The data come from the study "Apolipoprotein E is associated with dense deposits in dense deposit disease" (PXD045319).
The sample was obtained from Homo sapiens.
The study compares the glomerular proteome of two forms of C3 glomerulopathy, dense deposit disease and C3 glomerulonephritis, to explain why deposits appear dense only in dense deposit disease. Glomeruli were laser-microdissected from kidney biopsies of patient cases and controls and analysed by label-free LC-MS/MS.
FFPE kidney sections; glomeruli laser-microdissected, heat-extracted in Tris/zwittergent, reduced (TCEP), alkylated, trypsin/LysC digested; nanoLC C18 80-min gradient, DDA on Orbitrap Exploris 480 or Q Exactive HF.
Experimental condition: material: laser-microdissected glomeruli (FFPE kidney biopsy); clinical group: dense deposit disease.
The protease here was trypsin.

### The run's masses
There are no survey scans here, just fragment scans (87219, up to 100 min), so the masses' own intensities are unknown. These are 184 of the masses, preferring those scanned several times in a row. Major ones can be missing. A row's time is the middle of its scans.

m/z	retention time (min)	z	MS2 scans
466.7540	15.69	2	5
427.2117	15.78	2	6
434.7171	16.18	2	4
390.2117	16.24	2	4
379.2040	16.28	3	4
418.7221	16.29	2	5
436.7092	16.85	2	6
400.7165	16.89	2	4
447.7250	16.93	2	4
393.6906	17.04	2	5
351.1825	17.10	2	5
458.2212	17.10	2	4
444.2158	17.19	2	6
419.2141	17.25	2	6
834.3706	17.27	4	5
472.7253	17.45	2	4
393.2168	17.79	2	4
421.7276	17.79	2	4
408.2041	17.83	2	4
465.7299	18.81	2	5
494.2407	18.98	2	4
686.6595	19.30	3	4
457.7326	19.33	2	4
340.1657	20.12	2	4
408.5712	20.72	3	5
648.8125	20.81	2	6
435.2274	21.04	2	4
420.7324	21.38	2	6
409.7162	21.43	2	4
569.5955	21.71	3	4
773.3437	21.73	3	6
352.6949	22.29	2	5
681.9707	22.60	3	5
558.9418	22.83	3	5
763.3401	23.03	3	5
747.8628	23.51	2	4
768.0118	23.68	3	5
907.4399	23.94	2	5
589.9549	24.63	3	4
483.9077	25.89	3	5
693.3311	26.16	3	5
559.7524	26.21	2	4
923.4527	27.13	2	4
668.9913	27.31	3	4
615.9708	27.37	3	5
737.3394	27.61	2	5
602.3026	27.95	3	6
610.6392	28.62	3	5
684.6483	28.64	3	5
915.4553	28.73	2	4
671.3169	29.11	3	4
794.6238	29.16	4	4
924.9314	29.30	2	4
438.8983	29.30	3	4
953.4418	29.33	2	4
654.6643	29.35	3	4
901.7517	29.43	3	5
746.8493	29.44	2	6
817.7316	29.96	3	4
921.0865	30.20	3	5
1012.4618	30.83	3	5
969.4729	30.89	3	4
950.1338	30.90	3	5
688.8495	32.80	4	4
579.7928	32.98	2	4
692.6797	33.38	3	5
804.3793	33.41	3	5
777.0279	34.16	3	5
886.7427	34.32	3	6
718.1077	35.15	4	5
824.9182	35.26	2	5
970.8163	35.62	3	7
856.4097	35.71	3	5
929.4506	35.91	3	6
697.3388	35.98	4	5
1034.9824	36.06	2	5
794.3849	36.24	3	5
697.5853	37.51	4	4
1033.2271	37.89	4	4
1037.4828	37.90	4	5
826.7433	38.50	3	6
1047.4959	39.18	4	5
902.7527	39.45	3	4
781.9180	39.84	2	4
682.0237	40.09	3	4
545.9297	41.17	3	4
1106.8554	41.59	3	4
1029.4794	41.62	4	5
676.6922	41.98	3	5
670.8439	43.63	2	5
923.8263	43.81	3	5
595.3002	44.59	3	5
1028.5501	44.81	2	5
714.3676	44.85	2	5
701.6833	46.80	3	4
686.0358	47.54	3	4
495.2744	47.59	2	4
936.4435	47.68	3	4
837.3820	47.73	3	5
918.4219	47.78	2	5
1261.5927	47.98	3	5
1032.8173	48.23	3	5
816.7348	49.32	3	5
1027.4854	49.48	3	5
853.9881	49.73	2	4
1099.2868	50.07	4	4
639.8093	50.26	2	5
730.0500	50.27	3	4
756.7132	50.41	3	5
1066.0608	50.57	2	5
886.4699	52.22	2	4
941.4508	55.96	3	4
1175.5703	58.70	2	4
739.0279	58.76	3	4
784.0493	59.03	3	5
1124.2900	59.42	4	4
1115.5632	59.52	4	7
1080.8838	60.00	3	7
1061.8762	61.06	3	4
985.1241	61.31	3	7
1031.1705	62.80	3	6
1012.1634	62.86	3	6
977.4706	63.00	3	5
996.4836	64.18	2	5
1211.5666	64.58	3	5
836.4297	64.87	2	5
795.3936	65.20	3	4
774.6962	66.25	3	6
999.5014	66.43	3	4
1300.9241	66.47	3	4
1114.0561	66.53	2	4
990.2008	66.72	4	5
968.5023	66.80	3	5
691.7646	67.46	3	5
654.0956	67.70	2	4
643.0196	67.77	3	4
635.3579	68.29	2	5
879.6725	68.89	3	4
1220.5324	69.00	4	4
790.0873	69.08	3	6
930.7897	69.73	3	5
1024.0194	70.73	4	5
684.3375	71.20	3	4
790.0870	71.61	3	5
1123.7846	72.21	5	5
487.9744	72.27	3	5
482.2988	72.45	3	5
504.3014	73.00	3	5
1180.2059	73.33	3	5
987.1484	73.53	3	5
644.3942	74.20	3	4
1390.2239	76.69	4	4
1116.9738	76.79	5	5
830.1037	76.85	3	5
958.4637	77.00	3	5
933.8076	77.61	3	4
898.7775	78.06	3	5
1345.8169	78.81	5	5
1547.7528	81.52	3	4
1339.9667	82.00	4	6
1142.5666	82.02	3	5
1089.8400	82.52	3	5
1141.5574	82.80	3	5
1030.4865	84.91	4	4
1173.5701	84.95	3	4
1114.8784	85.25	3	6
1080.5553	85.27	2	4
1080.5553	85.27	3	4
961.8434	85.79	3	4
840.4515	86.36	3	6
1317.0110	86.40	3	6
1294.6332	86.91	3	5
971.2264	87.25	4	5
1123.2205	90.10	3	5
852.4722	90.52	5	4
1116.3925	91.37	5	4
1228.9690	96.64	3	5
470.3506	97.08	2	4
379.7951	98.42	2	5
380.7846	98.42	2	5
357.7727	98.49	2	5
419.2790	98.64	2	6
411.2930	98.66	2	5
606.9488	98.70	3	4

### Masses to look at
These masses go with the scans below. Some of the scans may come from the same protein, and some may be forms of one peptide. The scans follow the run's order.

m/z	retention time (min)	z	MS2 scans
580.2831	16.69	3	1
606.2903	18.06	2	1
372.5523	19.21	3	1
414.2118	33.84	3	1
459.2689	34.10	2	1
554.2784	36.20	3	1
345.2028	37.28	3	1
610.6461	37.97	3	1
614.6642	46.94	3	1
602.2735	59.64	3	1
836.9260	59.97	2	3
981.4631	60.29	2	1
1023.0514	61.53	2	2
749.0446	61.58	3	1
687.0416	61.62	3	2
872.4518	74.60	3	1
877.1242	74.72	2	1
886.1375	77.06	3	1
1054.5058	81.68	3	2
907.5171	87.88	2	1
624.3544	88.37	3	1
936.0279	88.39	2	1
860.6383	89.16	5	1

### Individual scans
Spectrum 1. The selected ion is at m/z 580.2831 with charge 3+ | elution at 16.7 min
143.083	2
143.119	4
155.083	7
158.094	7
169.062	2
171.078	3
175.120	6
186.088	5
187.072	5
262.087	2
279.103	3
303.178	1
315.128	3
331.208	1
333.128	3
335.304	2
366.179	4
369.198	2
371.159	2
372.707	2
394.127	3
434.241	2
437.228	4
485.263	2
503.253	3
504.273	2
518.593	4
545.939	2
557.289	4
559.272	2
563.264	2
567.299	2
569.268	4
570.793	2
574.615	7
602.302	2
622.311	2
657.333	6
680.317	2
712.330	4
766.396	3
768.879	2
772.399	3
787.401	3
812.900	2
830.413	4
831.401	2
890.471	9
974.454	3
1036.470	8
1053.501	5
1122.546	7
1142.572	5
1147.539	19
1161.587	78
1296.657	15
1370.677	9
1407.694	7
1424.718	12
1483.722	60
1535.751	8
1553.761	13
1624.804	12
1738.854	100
Proposed sequence: unidentified

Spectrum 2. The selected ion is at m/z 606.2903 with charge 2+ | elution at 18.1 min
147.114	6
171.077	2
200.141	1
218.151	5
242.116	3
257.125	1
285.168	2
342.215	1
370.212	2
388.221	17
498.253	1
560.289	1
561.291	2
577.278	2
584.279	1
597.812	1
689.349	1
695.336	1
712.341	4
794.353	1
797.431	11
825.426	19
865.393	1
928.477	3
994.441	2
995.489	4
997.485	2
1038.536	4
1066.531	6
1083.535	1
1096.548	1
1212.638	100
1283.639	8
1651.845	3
Proposed sequence: DVC(cam)K(me)NYAEAK
Confidence in the match: weak
From: Albumin (ALB, P02768), if the peptide is right
Peak labels: 147.11 (y1+); 218.15 (y2+); 695.34 (y6+); 997.49 (y8+); 1096.55 (y9+); 794.35 (b6+); 865.39 (b7+); 994.44 (b8+); 200.14 (y2-H2O+)

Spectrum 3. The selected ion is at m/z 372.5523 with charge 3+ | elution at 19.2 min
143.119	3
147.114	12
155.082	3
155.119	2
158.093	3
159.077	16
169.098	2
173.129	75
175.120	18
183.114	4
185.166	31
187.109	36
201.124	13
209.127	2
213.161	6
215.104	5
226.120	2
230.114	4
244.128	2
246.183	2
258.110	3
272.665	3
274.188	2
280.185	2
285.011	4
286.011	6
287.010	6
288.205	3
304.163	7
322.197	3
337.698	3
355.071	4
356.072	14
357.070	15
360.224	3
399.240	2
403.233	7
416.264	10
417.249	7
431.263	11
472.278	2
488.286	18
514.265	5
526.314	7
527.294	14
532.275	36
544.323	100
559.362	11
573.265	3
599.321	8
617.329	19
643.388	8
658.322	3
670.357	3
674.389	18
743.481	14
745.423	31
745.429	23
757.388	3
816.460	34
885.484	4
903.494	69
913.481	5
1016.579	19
Proposed sequence: VLSAADK(me)GNVK
Confidence in the match: strong
From: Hemoglobin subunit alpha (HBA, P01966, Bos taurus) (or a close relative), a common contaminant
Peak labels: 147.11 (y1+); 246.18 (y2+); 360.22 (y3+); 417.25 (y4+); 209.13 (y4++); 559.36 (y5+); 280.19 (y5++); 674.39 (y6+); 337.70 (y6++); 745.42 (y7+); 816.46 (y8+); 903.49 (y9+); 1016.58 (y10+); 213.16 (b2+); 399.24 (y4-H2O+); 885.48 (y9-H2O+); 185.17 (a2+); 230.11 (internal SAA); 258.11 (internal AAD)

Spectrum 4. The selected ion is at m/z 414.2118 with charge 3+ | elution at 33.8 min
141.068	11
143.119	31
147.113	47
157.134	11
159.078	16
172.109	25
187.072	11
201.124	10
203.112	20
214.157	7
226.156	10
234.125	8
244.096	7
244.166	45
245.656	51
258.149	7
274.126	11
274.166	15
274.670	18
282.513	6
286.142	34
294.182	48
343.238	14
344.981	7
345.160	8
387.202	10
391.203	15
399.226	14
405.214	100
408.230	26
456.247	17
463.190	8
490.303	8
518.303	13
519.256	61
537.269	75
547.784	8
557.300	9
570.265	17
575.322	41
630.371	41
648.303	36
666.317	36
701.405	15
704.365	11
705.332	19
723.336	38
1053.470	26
Proposed sequence: FK(me)DLGEENFK
Confidence in the match: moderate
Also possible: FKD(me)LGEENFK, very weak
These differ only in where the modification sits.
From: Albumin (ALB, P02768)
Peak labels, taking the likeliest candidate: 147.11 (y1+); 294.18 (y2+); 408.23 (y3+); 537.27 (y4+); 666.32 (y5+); 723.34 (y6+); 405.21 (b3+); 203.11 (b3++); 518.30 (b4+); 575.32 (b5+); 704.37 (b6+); 391.20 (y3-NH3+); 519.26 (y4-H2O+); 648.30 (y5-H2O+); 705.33 (y6-H2O+); 387.20 (b3-H2O+); 490.30 (a4+); 159.08 (internal GE-CO); 187.07 (internal GE); 244.10 (internal EN); 286.14 (internal DLG)

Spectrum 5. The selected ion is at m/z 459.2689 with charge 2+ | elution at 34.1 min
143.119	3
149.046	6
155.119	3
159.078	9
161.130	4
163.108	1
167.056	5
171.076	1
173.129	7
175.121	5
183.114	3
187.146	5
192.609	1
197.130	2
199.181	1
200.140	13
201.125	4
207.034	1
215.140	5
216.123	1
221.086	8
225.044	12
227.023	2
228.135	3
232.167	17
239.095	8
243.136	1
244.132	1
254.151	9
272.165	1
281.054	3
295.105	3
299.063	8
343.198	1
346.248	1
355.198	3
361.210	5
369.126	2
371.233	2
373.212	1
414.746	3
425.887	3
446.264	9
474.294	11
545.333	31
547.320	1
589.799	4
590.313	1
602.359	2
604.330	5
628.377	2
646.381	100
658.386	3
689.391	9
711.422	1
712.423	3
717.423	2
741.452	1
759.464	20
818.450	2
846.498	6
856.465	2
Proposed sequence: no peptide assigned

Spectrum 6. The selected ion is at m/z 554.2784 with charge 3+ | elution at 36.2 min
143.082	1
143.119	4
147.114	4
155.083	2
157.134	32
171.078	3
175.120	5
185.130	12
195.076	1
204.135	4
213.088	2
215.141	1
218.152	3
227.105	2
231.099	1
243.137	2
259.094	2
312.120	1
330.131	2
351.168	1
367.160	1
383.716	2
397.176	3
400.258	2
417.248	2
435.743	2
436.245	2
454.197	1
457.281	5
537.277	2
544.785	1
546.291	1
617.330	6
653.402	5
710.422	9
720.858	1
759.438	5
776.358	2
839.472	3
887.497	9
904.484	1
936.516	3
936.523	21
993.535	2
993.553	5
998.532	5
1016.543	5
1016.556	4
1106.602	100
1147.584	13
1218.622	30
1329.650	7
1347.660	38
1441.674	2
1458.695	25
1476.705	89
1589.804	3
Proposed sequence: ALEEAMEQK(me)AELER
Confidence in the match: strong
From: Myosin-9 (MYH9, P35579)
Peak labels: 175.12 (y1+); 417.25 (y3+); 546.29 (y4+); 617.33 (y5+); 759.44 (y6+); 887.50 (y7+); 1016.54 (y8+); 1147.58 (y9+); 1218.62 (y10+); 1347.66 (y11+); 1476.71 (y12+); 1589.80 (y13+); 185.13 (b2+); 435.74 (y7-NH3++); 998.53 (y8-H2O+); 1329.65 (y11-H2O+); 1458.70 (y12-H2O+); 157.13 (a2+); 215.14 (internal LE-CO); 231.10 (internal EE-CO); 243.14 (internal LE); 259.09 (internal EE); 312.12 (internal EEA-H2O); 330.13 (internal EEA)

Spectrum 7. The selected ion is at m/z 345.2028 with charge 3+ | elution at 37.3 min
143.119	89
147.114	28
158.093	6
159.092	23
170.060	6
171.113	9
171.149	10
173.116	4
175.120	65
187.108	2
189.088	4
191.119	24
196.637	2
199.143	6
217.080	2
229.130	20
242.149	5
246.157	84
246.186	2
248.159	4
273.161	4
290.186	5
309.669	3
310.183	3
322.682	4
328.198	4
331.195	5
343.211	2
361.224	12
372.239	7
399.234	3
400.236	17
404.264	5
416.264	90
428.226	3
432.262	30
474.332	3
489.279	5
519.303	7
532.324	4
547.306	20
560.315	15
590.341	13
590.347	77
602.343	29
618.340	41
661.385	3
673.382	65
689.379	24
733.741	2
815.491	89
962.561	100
Proposed sequence: AFK(me)AWAVAR
Confidence in the match: strong
From: Albumin (ALB, P02768)
Peak labels: 175.12 (y1+); 246.16 (y2+); 173.12 (y3++); 416.26 (y4+); 602.34 (y5+); 673.38 (y6+); 815.49 (y7+); 962.56 (y8+); 361.22 (b3+); 432.26 (b4+); 618.34 (b5+); 689.38 (b6+); 158.09 (y1-NH3+); 229.13 (y2-NH3+); 328.20 (y3-NH3+); 399.23 (y4-NH3+); 343.21 (b3-H2O+); 191.12 (a2+); 404.26 (a4+); 590.35 (a5+); 661.39 (a6+); 143.12 (internal AV-CO); 171.11 (internal AV); 242.15 (internal AVA); 290.19 (internal FK(me)); 400.24 (internal K(me)AW); 547.31 (internal FK(me)AW); 159.09 (immonium W)

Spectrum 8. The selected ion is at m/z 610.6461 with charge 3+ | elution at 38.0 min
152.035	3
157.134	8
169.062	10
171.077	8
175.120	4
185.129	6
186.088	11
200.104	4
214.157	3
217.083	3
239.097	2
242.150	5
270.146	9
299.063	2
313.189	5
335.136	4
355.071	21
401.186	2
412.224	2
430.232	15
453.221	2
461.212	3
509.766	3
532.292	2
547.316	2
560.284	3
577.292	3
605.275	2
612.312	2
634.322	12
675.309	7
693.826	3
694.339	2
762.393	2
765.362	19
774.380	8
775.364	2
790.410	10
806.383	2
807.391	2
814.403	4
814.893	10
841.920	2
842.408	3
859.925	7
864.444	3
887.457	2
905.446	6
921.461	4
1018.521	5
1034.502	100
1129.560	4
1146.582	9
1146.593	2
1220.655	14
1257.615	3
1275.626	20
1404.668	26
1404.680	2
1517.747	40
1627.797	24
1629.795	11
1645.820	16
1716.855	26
Proposed sequence: IAQLEEQLDNETK(me)ER
Confidence in the match: moderate
Also possible: IAQLEEQLDNETKE(me)R, very weak
These differ only in where the modification sits.
From: Myosin-9 (MYH9, P35579)
Peak labels, taking the likeliest candidate: 175.12 (y1+); 547.32 (y4+); 790.41 (y6+); 905.45 (y7+); 453.22 (y7++); 1018.52 (y8+); 509.77 (y8++); 1146.58 (y9+); 1275.63 (y10+); 1404.67 (y11+); 1517.75 (y12+); 1645.82 (y13+); 1716.86 (y14+); 185.13 (b2+); 313.19 (b3+); 1129.56 (y9-NH3+); 1257.62 (y10-H2O+); 693.83 (y11-H2O++); 1627.80 (y13-H2O+); 814.40 (y13-H2O++); 814.89 (y13-NH3++); 157.13 (a2+); 200.10 (internal AQ); 214.16 (internal QL-CO); 242.15 (internal QL)

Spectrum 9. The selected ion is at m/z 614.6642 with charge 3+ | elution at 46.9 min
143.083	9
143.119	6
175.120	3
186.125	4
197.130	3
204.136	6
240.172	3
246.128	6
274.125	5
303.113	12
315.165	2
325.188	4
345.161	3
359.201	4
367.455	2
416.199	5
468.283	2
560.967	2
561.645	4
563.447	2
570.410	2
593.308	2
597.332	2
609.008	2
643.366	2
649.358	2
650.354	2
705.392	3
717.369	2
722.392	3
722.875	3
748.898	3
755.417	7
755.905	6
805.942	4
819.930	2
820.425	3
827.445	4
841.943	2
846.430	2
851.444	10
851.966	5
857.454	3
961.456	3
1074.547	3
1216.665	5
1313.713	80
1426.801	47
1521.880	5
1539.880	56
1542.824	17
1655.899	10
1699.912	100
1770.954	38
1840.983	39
Proposed sequence: AAC(cam)LLPK(me)LDELRDEGK
Confidence in the match: strong
From: Albumin (ALB, P02768)
Peak labels: 204.14 (y2+); 359.20 (y6++); 846.43 (y7+); 961.46 (y8+); 1074.55 (y9+); 1216.67 (y10+); 1313.71 (y11+); 1426.80 (y12+); 1539.88 (y13+); 1699.91 (y14+); 1770.95 (y15+); 143.08 (b2+); 303.11 (b3+); 416.20 (b4+); 755.42 (b13++); 819.93 (b14++); 186.13 (y2-H2O+); 315.17 (y3-H2O+); 705.39 (y12-NH3++); 1521.88 (y13-H2O+); 841.94 (y14-NH3++); 240.17 (internal PK(me)); 246.13 (internal C(cam)L-CO); 274.13 (internal C(cam)L); 345.16 (internal AC(cam)L); 468.28 (internal PK(me)LD); 597.33 (internal PK(me)LDE); 820.43 (b14++ 13C)

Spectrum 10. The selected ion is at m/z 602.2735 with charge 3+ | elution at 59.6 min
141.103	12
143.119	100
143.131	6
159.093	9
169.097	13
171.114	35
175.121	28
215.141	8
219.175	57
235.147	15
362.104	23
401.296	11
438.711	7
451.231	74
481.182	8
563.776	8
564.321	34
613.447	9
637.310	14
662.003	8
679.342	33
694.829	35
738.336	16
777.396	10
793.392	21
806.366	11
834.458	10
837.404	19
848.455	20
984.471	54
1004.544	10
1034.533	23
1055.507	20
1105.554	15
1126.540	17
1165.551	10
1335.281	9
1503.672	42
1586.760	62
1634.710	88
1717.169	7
Proposed sequence: AVMDDFAAFVEKC(pam)C(cam)K
Confidence in the match: moderate
From: Albumin (ALB, P02768), if the peptide is right
Peak labels: 738.34 (y5+); 837.40 (y6+); 984.47 (y7+); 1055.51 (y8+); 1126.54 (y9+); 563.78 (y9++); 637.31 (y10++); 694.83 (y11++); 1503.67 (y12+); 1634.71 (y13+); 171.11 (b2+); 143.12 (a2+); 362.10 (internal MDD)

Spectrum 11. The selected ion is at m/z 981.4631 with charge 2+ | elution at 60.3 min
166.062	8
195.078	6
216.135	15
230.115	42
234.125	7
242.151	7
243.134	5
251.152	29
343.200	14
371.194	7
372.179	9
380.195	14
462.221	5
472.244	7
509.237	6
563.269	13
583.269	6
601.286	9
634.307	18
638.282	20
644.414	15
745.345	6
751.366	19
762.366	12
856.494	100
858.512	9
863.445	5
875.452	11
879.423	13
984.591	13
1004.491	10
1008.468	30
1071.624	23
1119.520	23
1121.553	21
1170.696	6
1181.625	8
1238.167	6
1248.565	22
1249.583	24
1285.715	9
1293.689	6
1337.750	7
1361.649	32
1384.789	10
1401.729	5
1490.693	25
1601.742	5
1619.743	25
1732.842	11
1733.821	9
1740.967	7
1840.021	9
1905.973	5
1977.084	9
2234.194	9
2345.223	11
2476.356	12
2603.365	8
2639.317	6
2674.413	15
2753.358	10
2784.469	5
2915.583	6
Proposed sequence: TQLEELEDELQATEDAK
Confidence in the match: very strong
From: Myosin-9 (MYH9, P35579) (or a close relative)
Peak labels: 462.22 (y4+); 563.27 (y5+); 634.31 (y6+); 762.37 (y7+); 875.45 (y8+); 1004.49 (y9+); 1119.52 (y10+); 1248.57 (y11+); 1361.65 (y12+); 1490.69 (y13+); 1619.74 (y14+); 230.12 (b2+); 343.20 (b3+); 472.24 (b4+); 601.29 (b5+); 745.35 (y7-NH3+); 371.19 (internal QLE); 372.18 (internal LEE)

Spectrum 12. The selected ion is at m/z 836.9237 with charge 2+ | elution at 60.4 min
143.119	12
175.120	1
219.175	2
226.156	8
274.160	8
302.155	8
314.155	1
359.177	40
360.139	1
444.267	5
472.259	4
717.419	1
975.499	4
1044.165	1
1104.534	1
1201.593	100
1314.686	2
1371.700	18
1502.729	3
Proposed sequence: (cam)-IMGIPEEEQMGLLR
Confidence in the match: strong
From: Myosin-9 (MYH9, P35579)
Peak labels: 175.12 (y1+); 717.42 (y6+); 975.50 (y8+); 1104.53 (y9+); 1201.59 (y10+); 1314.69 (y11+); 1371.70 (y12+); 1502.73 (y13+); 302.16 (b2+); 359.18 (b3+); 472.26 (b4+); 143.12 (a1+); 274.16 (a2+); 444.27 (a4+)

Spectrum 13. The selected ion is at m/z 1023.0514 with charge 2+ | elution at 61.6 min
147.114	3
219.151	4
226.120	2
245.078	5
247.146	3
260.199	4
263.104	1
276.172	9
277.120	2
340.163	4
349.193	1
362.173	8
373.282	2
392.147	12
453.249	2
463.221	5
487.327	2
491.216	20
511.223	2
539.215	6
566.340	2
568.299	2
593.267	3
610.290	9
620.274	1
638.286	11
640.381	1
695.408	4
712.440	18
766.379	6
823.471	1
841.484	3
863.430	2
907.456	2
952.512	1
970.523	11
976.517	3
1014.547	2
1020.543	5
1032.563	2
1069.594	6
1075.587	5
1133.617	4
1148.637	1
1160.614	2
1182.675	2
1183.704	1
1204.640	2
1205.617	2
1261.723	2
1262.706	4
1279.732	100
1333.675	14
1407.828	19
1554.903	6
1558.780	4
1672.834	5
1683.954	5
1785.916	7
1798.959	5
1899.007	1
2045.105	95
Proposed sequence: VFDEFKPLVEEPQNLIK
Confidence in the match: very strong
From: Albumin (ALB, P02768)
Peak labels: 147.11 (y1+); 260.20 (y2+); 373.28 (y3+); 487.33 (y4+); 712.44 (y6+); 841.48 (y7+); 970.52 (y8+); 1069.59 (y9+); 1182.68 (y10+); 1279.73 (y11+); 1407.83 (y12+); 1554.90 (y13+); 1683.95 (y14+); 1798.96 (y15+); 247.15 (b2+); 362.17 (b3+); 491.22 (b4+); 638.29 (b5+); 766.38 (b6+); 863.43 (b7+); 976.52 (b8+); 1075.59 (b9+); 1204.64 (b10+); 1333.68 (b11+); 1558.78 (b13+); 1672.83 (b14+); 1785.92 (b15+); 1899.01 (b16+); 695.41 (y6-NH3+); 823.47 (y7-H2O+); 952.51 (y8-H2O+); 1261.72 (y11-H2O+); 1262.71 (y11-NH3+); 620.27 (b5-H2O+); 219.15 (a2+); 463.22 (a4+); 610.29 (a5+); 1014.55 (parent-NH3++); 2045.11 (parent+); 226.12 (internal PQ); 245.08 (internal DE); 263.10 (internal FD); 276.17 (internal FK); 277.12 (internal EF); 340.16 (internal PQN); 392.15 (internal FDE); 453.25 (internal PQNL); 539.22 (internal FDEF); 568.30 (internal PLVEE)

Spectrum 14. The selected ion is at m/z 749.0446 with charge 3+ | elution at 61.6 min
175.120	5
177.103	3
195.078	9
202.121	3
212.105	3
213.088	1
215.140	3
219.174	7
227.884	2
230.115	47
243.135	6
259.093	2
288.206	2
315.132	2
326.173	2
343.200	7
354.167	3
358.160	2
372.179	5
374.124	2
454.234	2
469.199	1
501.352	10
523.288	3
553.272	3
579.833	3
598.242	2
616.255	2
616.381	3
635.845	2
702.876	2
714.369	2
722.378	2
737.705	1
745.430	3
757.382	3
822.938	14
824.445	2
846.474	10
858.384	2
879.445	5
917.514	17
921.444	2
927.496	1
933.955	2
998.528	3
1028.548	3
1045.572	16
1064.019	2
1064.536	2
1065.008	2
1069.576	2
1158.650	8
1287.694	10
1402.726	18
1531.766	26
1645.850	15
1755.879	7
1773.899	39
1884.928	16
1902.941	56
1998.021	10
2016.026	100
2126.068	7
Compared with scan 11, this peptide measures about 283.20 Da heavier. Recurring here: scan 11's b2+ and b3+. Shifted by that mass: scan 11's y4+ to 745.43 (y6+ here), y5+ to 846.47 (y7+ here), y6+ to 917.51 (y8+ here), y7+ to 1045.57 (y9+ here), y8+ to 1158.65 (y10+ here).
Proposed sequence: TQLEELEDELQATEDAK(me)LR
Confidence in the match: strong
From: Myosin-9 (MYH9, P35579) (or a close relative)
Peak labels: 175.12 (y1+); 288.21 (y2+); 501.35 (y4+); 616.38 (y5+); 745.43 (y6+); 846.47 (y7+); 917.51 (y8+); 1045.57 (y9+); 523.29 (y9++); 1158.65 (y10+); 579.83 (y10++); 1287.69 (y11+); 1402.73 (y12+); 1531.77 (y13+); 822.94 (y14++); 1773.90 (y15+); 1902.94 (y16+); 2016.03 (y17+); 230.12 (b2+); 343.20 (b3+); 714.37 (b6+); 1028.55 (y9-NH3+); 635.85 (y11-NH3++); 757.38 (y13-H2O++); 1755.88 (y15-H2O+); 1884.93 (y16-H2O+); 1998.02 (y17-H2O+); 2126.07 (y18-H2O+); 212.11 (b2-H2O+); 213.09 (b2-NH3+); 326.17 (b3-NH3+); 454.23 (b4-H2O+); 202.12 (a2+); 215.14 (internal LE-CO); 243.14 (internal LE); 259.09 (internal EE); 354.17 (internal LEE-H2O); 358.16 (internal LED); 372.18 (internal LEE); 374.12 (internal EDE)

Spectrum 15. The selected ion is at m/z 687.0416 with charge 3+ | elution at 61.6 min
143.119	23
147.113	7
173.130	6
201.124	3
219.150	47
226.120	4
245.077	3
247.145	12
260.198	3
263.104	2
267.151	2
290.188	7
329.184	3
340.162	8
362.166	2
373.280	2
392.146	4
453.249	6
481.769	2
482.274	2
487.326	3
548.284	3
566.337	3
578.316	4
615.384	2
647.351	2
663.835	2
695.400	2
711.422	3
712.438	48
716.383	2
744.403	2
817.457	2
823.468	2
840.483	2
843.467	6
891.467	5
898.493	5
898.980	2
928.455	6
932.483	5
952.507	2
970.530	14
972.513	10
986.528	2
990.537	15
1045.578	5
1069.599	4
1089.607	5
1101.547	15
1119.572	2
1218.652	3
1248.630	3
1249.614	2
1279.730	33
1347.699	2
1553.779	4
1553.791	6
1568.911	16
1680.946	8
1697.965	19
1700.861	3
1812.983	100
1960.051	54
Relative to scan 13, this peptide measures about 14.01 Da heavier. The peaks in common include scan 13's y1+, y2+, y3+, y4+, y6+, y8+, y9+ and y11+. Moved by the same mass: scan 13's b8+ to 990.54, b9+ to 1089.61, b10+ to 1218.65, b11+ to 1347.70, y13+ to 1568.91.
Proposed sequence: VFDEFK(me)PLVEEPQNLIK
Confidence in the match: strong
From: Albumin (ALB, P02768)
Peak labels: 147.11 (y1+); 260.20 (y2+); 373.28 (y3+); 487.33 (y4+); 615.38 (y5+); 712.44 (y6+); 970.53 (y8+); 1069.60 (y9+); 1279.73 (y11+); 711.42 (y12++); 1568.91 (y13+); 1697.97 (y14+); 1812.98 (y15+); 1960.05 (y16+); 247.15 (b2+); 990.54 (b8+); 1089.61 (b9+); 1218.65 (b10+); 1347.70 (b11+); 823.47 (y7-H2O+); 952.51 (y8-H2O+); 1680.95 (y14-NH3+); 840.48 (y14-H2O++); 898.49 (y15-NH3++); 972.51 (b8-H2O+); 891.47 (b15-H2O++); 219.15 (a2+); 226.12 (internal PQ); 245.08 (internal DE); 263.10 (internal FD); 290.19 (internal FK(me)); 340.16 (internal PQN); 392.15 (internal FDE); 453.25 (internal PQNL)

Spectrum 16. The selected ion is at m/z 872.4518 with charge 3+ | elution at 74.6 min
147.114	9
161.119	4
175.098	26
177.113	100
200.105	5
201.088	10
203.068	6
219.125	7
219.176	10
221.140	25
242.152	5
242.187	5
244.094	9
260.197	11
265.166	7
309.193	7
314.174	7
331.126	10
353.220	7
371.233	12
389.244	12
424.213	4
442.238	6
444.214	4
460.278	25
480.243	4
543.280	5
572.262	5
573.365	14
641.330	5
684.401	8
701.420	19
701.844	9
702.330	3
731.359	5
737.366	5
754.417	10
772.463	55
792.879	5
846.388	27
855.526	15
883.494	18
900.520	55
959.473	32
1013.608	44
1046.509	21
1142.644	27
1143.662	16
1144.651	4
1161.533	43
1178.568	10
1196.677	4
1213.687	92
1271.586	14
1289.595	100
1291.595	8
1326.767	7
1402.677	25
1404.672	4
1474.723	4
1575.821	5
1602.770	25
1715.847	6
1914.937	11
Proposed sequence: KLEGDSTDLSDQIAELQAQIAELK
Confidence in the match: very strong
From: Myosin-9 (MYH9, P35579)
Peak labels: 147.11 (y1+); 260.20 (y2+); 389.24 (y3+); 460.28 (y4+); 573.37 (y5+); 701.42 (y6+); 772.46 (y7+); 900.52 (y8+); 1013.61 (y9+); 1142.64 (y10+); 1213.69 (y11+); 1326.77 (y12+); 242.19 (b2+); 371.23 (b3+); 543.28 (b5+); 731.36 (b7+); 846.39 (b8+); 959.47 (b9+); 480.24 (b9++); 1046.51 (b10+); 1161.53 (b11+); 1289.60 (b12+); 1402.68 (b13+); 701.84 (b13++); 737.37 (b14++); 1602.77 (b15+); 1715.85 (b16+); 1914.94 (b18+); 1178.57 (b22++); 684.40 (y6-NH3+); 883.49 (y8-NH3+); 1196.68 (y11-NH3+); 353.22 (b3-H2O+); 177.11 (b3-H2O++); 572.26 (b11-H2O++); 1271.59 (b12-H2O+); 792.88 (b15-H2O++); 200.11 (internal QA); 201.09 (internal AE); 203.07 (internal DS); 242.15 (internal QI); 244.09 (internal DQ); 314.17 (internal IAE); 331.13 (internal SDQ); 444.21 (internal LSDQ)

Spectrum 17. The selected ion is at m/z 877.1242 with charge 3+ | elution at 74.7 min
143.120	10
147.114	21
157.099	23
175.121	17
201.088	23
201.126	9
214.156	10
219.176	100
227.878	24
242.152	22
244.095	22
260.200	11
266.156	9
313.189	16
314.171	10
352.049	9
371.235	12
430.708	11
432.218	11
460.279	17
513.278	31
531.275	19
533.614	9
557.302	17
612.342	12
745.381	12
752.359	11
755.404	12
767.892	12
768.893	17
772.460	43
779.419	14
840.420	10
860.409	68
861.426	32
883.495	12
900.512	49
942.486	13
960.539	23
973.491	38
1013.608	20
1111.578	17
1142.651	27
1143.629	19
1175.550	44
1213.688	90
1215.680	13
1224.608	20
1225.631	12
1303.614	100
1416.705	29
Proposed sequence: none found

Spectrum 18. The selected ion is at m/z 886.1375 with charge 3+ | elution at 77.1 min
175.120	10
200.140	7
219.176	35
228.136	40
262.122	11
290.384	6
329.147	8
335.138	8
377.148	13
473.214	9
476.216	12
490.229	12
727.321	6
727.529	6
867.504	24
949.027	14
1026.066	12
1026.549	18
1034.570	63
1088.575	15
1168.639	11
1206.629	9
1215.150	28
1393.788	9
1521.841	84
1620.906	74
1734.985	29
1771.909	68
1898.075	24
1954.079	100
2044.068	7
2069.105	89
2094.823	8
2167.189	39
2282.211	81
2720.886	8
Proposed sequence: INFDVNGYIVGANIETYLLE(me)K(me)SR
Confidence in the match: weak
Also possible: INFDVNGYIVGANIE(me)TYLLEK(me)SR, weak; INFDVNGYIVGANIE(me)TYLLE(me)KSR, very weak
These differ only in where the modification sits.
From: Myosin-9 (MYH9, P35579)
Peak labels, taking the likeliest candidate: 175.12 (y1+); 1393.79 (y11+); 1521.84 (y13+); 1620.91 (y14+); 867.50 (y15++); 949.03 (y16++); 1954.08 (y17+); 1034.57 (y18++); 2167.19 (y19+); 2282.21 (y20+); 1215.15 (y21++); 228.14 (b2+); 490.23 (b4+); 1206.63 (y21-NH3++); 200.14 (a2+); 262.12 (internal NF); 329.15 (internal DVN); 335.14 (internal NGY); 377.15 (internal NFD); 476.22 (internal NFDV)

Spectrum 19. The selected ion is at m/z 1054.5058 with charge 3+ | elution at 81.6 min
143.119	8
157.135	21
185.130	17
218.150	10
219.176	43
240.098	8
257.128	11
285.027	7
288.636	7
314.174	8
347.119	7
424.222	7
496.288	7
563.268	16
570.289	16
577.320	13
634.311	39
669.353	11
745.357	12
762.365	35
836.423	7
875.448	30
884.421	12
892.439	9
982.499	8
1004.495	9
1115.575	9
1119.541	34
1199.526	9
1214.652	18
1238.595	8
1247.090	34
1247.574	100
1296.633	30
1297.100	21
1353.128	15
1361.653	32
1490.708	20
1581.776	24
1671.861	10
Proposed sequence: ALEQQVEEMK(me)TQLEELEDELQATEDAK
Confidence in the match: very weak
Also possible: ALEQQVEEMKTQLE(me)ELEDELQATEDAK, very weak; ALEQQVE(me)EMKTQLEELEDELQATEDAK, very weak; ALEQQVEE(me)MKTQLEELEDELQATEDAK, very weak
These differ only in where the modification sits.
From: Myosin-9 (MYH9, P35579), if the peptide is right
Peak labels, taking the likeliest candidate: 218.15 (y2+); 563.27 (y5+); 634.31 (y6+); 762.37 (y7+); 875.45 (y8+); 1004.50 (y9+); 1119.54 (y10+); 1361.65 (y12+); 1490.71 (y13+); 1247.09 (y21++); 1296.63 (y22++); 185.13 (b2+); 314.17 (b3+); 570.29 (b5+); 669.35 (b6+); 1671.86 (b14+); 836.42 (b14++); 1238.60 (y21-NH3++); 424.22 (b4-H2O+); 892.44 (b15-NH3++); 157.14 (a2+); 257.13 (internal QQ)

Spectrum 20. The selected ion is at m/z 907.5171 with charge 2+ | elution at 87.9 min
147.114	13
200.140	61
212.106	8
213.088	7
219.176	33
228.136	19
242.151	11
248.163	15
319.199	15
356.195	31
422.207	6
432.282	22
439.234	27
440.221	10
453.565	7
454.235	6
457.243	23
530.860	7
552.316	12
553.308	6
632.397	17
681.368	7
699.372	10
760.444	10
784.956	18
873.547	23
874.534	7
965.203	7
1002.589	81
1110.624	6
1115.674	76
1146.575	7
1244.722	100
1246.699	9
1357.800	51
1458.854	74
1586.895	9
Proposed sequence: NLQTLEIELQSLLATK
Confidence in the match: very strong
Peak labels: 147.11 (y1+); 248.16 (y2+); 319.20 (y3+); 432.28 (y4+); 632.40 (y6+); 873.55 (y8+); 1002.59 (y9+); 1115.67 (y10+); 1244.72 (y11+); 1357.80 (y12+); 1458.85 (y13+); 228.14 (b2+); 356.20 (b3+); 457.24 (b4+); 699.37 (b6+); 784.96 (y14-H2O++); 439.23 (b4-H2O+); 440.22 (b4-NH3+); 552.32 (b5-H2O+); 200.14 (a2+); 242.15 (internal LQ)

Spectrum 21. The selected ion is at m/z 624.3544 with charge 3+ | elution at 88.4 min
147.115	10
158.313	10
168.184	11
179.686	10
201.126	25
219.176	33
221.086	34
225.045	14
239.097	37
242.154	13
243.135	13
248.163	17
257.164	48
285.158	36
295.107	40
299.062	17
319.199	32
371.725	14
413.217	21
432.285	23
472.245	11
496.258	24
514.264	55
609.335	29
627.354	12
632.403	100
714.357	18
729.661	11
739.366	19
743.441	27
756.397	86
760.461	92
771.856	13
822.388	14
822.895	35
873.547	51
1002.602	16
Compared with scan 20, this peptide measures about 57.02 Da heavier. Recurring here: that scan's y1+, y2+, y3+, y4+, y6+, y8+ and y9+. Moved by the same mass: scan 20's b2+ to 285.16, b3+ to 413.22, b4+ to 514.26, b6+ to 756.40.
Proposed sequence: (cam)-NLQTLEIELQSLLATK
Confidence in the match: moderate
Peak labels: 147.12 (y1+); 248.16 (y2+); 319.20 (y3+); 432.29 (y4+); 632.40 (y6+); 760.46 (y7+); 873.55 (y8+); 1002.60 (y9+); 285.16 (b2+); 413.22 (b3+); 514.26 (b4+); 627.35 (b5+); 756.40 (b6+); 743.44 (y7-NH3+); 371.73 (y7-H2O++); 496.26 (b4-H2O+); 609.34 (b5-H2O+); 739.37 (b6-NH3+); 257.16 (a2+); 201.13 (internal SL); 242.15 (internal LQ); 243.14 (internal LE); 472.25 (internal QTLE)

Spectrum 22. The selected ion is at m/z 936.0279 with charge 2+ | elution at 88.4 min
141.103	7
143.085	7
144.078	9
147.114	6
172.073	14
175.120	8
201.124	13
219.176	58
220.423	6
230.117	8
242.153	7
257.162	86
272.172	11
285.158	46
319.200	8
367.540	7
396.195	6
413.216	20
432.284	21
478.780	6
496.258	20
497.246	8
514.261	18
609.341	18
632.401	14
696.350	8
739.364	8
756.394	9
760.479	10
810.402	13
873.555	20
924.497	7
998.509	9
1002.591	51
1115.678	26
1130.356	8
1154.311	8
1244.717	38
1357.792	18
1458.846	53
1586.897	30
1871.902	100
Compared with scan 20, the neutral mass is about 57.02 Da heavier. The peaks in common include that scan's y4+, y6+, y8+, y9+, y10+, y11+, y12+ and y13+. Moved by the same mass: scan 20's b2+ to 285.16, b3+ to 413.22, b4+ to 514.26, b6+ to 756.39.
Proposed sequence: (cam)-NLQTLEIELQSLLATK
Confidence in the match: moderate
Peak labels: 147.11 (y1+); 319.20 (y3+); 432.28 (y4+); 632.40 (y6+); 873.56 (y8+); 1002.59 (y9+); 1115.68 (y10+); 1244.72 (y11+); 1357.79 (y12+); 1458.85 (y13+); 1586.90 (y14+); 172.07 (b1+); 285.16 (b2+); 413.22 (b3+); 514.26 (b4+); 756.39 (b6+); 998.51 (b8+); 396.20 (b3-NH3+); 496.26 (b4-H2O+); 497.25 (b4-NH3+); 609.34 (b5-H2O+); 739.36 (b6-NH3+); 144.08 (a1+); 257.16 (a2+); 201.12 (internal SL); 230.12 (internal QT); 242.15 (internal LQ)

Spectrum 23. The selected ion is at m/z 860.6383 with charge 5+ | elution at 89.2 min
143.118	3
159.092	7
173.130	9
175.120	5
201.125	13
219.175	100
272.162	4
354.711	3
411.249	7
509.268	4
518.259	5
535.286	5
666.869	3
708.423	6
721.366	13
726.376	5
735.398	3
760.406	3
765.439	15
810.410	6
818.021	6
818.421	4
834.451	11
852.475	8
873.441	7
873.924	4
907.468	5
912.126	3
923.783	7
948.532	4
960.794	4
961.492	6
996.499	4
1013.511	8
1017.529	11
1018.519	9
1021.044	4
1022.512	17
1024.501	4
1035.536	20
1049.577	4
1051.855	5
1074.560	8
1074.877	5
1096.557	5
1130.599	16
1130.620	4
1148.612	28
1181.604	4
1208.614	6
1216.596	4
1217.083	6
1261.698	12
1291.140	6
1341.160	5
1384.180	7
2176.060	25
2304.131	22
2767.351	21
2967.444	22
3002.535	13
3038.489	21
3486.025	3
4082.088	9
Proposed sequence: (cam)-KYSVWIGGSILASLSTFQQM(ox)WITKQEYDEAGPSIVHR
Confidence in the match: very weak
Also possible: (cam)-KYSVWIGGSILASLSTFQQMW(ox)ITKQEYDEAGPSIVHR, very weak
These differ only in where the modification sits.
From: Actin, alpha skeletal muscle (ACTA1, P68133), if the peptide is right
Peak labels, taking the likeliest candidate: 175.12 (y1+); 411.25 (y3+); 708.42 (y6+); 354.71 (y6++); 765.44 (y7+); 2176.06 (y18+); 2304.13 (y19+); 1216.60 (y20++); 2767.35 (y23+); 1384.18 (y23++); 960.79 (y24+++); 2967.44 (y25+); 3038.49 (y26+); 1013.51 (y26+++); 535.29 (b4+); 721.37 (b5+); 834.45 (b6+); 1035.54 (b9+); 518.26 (b9++); 1148.61 (b10+); 1261.70 (b11+); 666.87 (b12++); 1017.53 (b9-H2O+); 1018.52 (b9-NH3+); 509.27 (b9-H2O++); 1130.60 (b10-H2O+); 173.13 (internal SI-CO); 201.13 (internal SI); 272.16 (internal LAS); 159.09 (immonium W)

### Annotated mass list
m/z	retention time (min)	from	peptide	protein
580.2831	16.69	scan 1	not assigned	-
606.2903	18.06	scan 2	DVC(cam)K(me)NYAEAK (only a guess)	ALB, if the peptide is right
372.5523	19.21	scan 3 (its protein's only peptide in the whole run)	VLSAADK(me)GNVK	HBA of Bos taurus (or a close relative), a contaminant (rests on one peptide)
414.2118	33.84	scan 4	FK(me)DLGEENFK (site uncertain)	ALB
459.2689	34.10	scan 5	not assigned	-
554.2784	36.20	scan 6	ALEEAMEQK(me)AELER	MYH9
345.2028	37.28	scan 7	AFK(me)AWAVAR	ALB
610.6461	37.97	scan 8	IAQLEEQLDNETK(me)ER (site uncertain)	MYH9
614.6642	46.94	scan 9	AAC(cam)LLPK(me)LDELRDEGK	ALB
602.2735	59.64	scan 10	AVMDDFAAFVEKC(pam)C(cam)K (uncertain)	ALB, if the peptide is right
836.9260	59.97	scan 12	(cam)-IMGIPEEEQMGLLR	MYH9
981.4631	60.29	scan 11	TQLEELEDELQATEDAK	MYH9 (or a close relative)
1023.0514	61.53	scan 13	VFDEFKPLVEEPQNLIK	ALB
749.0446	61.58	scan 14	TQLEELEDELQATEDAK(me)LR	MYH9 (or a close relative)
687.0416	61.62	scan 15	VFDEFK(me)PLVEEPQNLIK	ALB
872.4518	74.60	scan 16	KLEGDSTDLSDQIAELQAQIAELK	MYH9
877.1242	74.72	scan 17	not assigned	-
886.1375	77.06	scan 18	INFDVNGYIVGANIETYLLE(me)K(me)SR (site uncertain)	MYH9
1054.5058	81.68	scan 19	ALEQQVEEMK(me)TQLEELEDELQATEDAK (only a guess)	MYH9, if the peptide is right
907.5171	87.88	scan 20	NLQTLEIELQSLLATK	-
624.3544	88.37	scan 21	(cam)-NLQTLEIELQSLLATK (uncertain)	-
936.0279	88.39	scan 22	(cam)-NLQTLEIELQSLLATK (uncertain)	-
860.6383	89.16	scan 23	(cam)-KYSVWIGGSILASLSTFQQM(ox)WITKQEYDEAGPSIVHR (only a guess)	ACTA1, if the peptide is right

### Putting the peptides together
- Scans 4, 7, 9, 13 and 15: 4 peptides of Albumin (ALB, P02768). These scans cover residues 35-44, 199-214, 234-242 and 397-413 of its 609 residues. Scans 2 and 10 may belong here too.
- Scans 6, 8, 11, 12, 14, 16 and 18: 7 peptides of Myosin-9 (MYH9, P35579). These scans cover residues 241-263, 328-341, 1052-1075, 1484-1497, 1539-1557 and 1816-1830 of its 1960 residues. 2 of the peptides could also come from a close relative. Scan 19 may belong here too.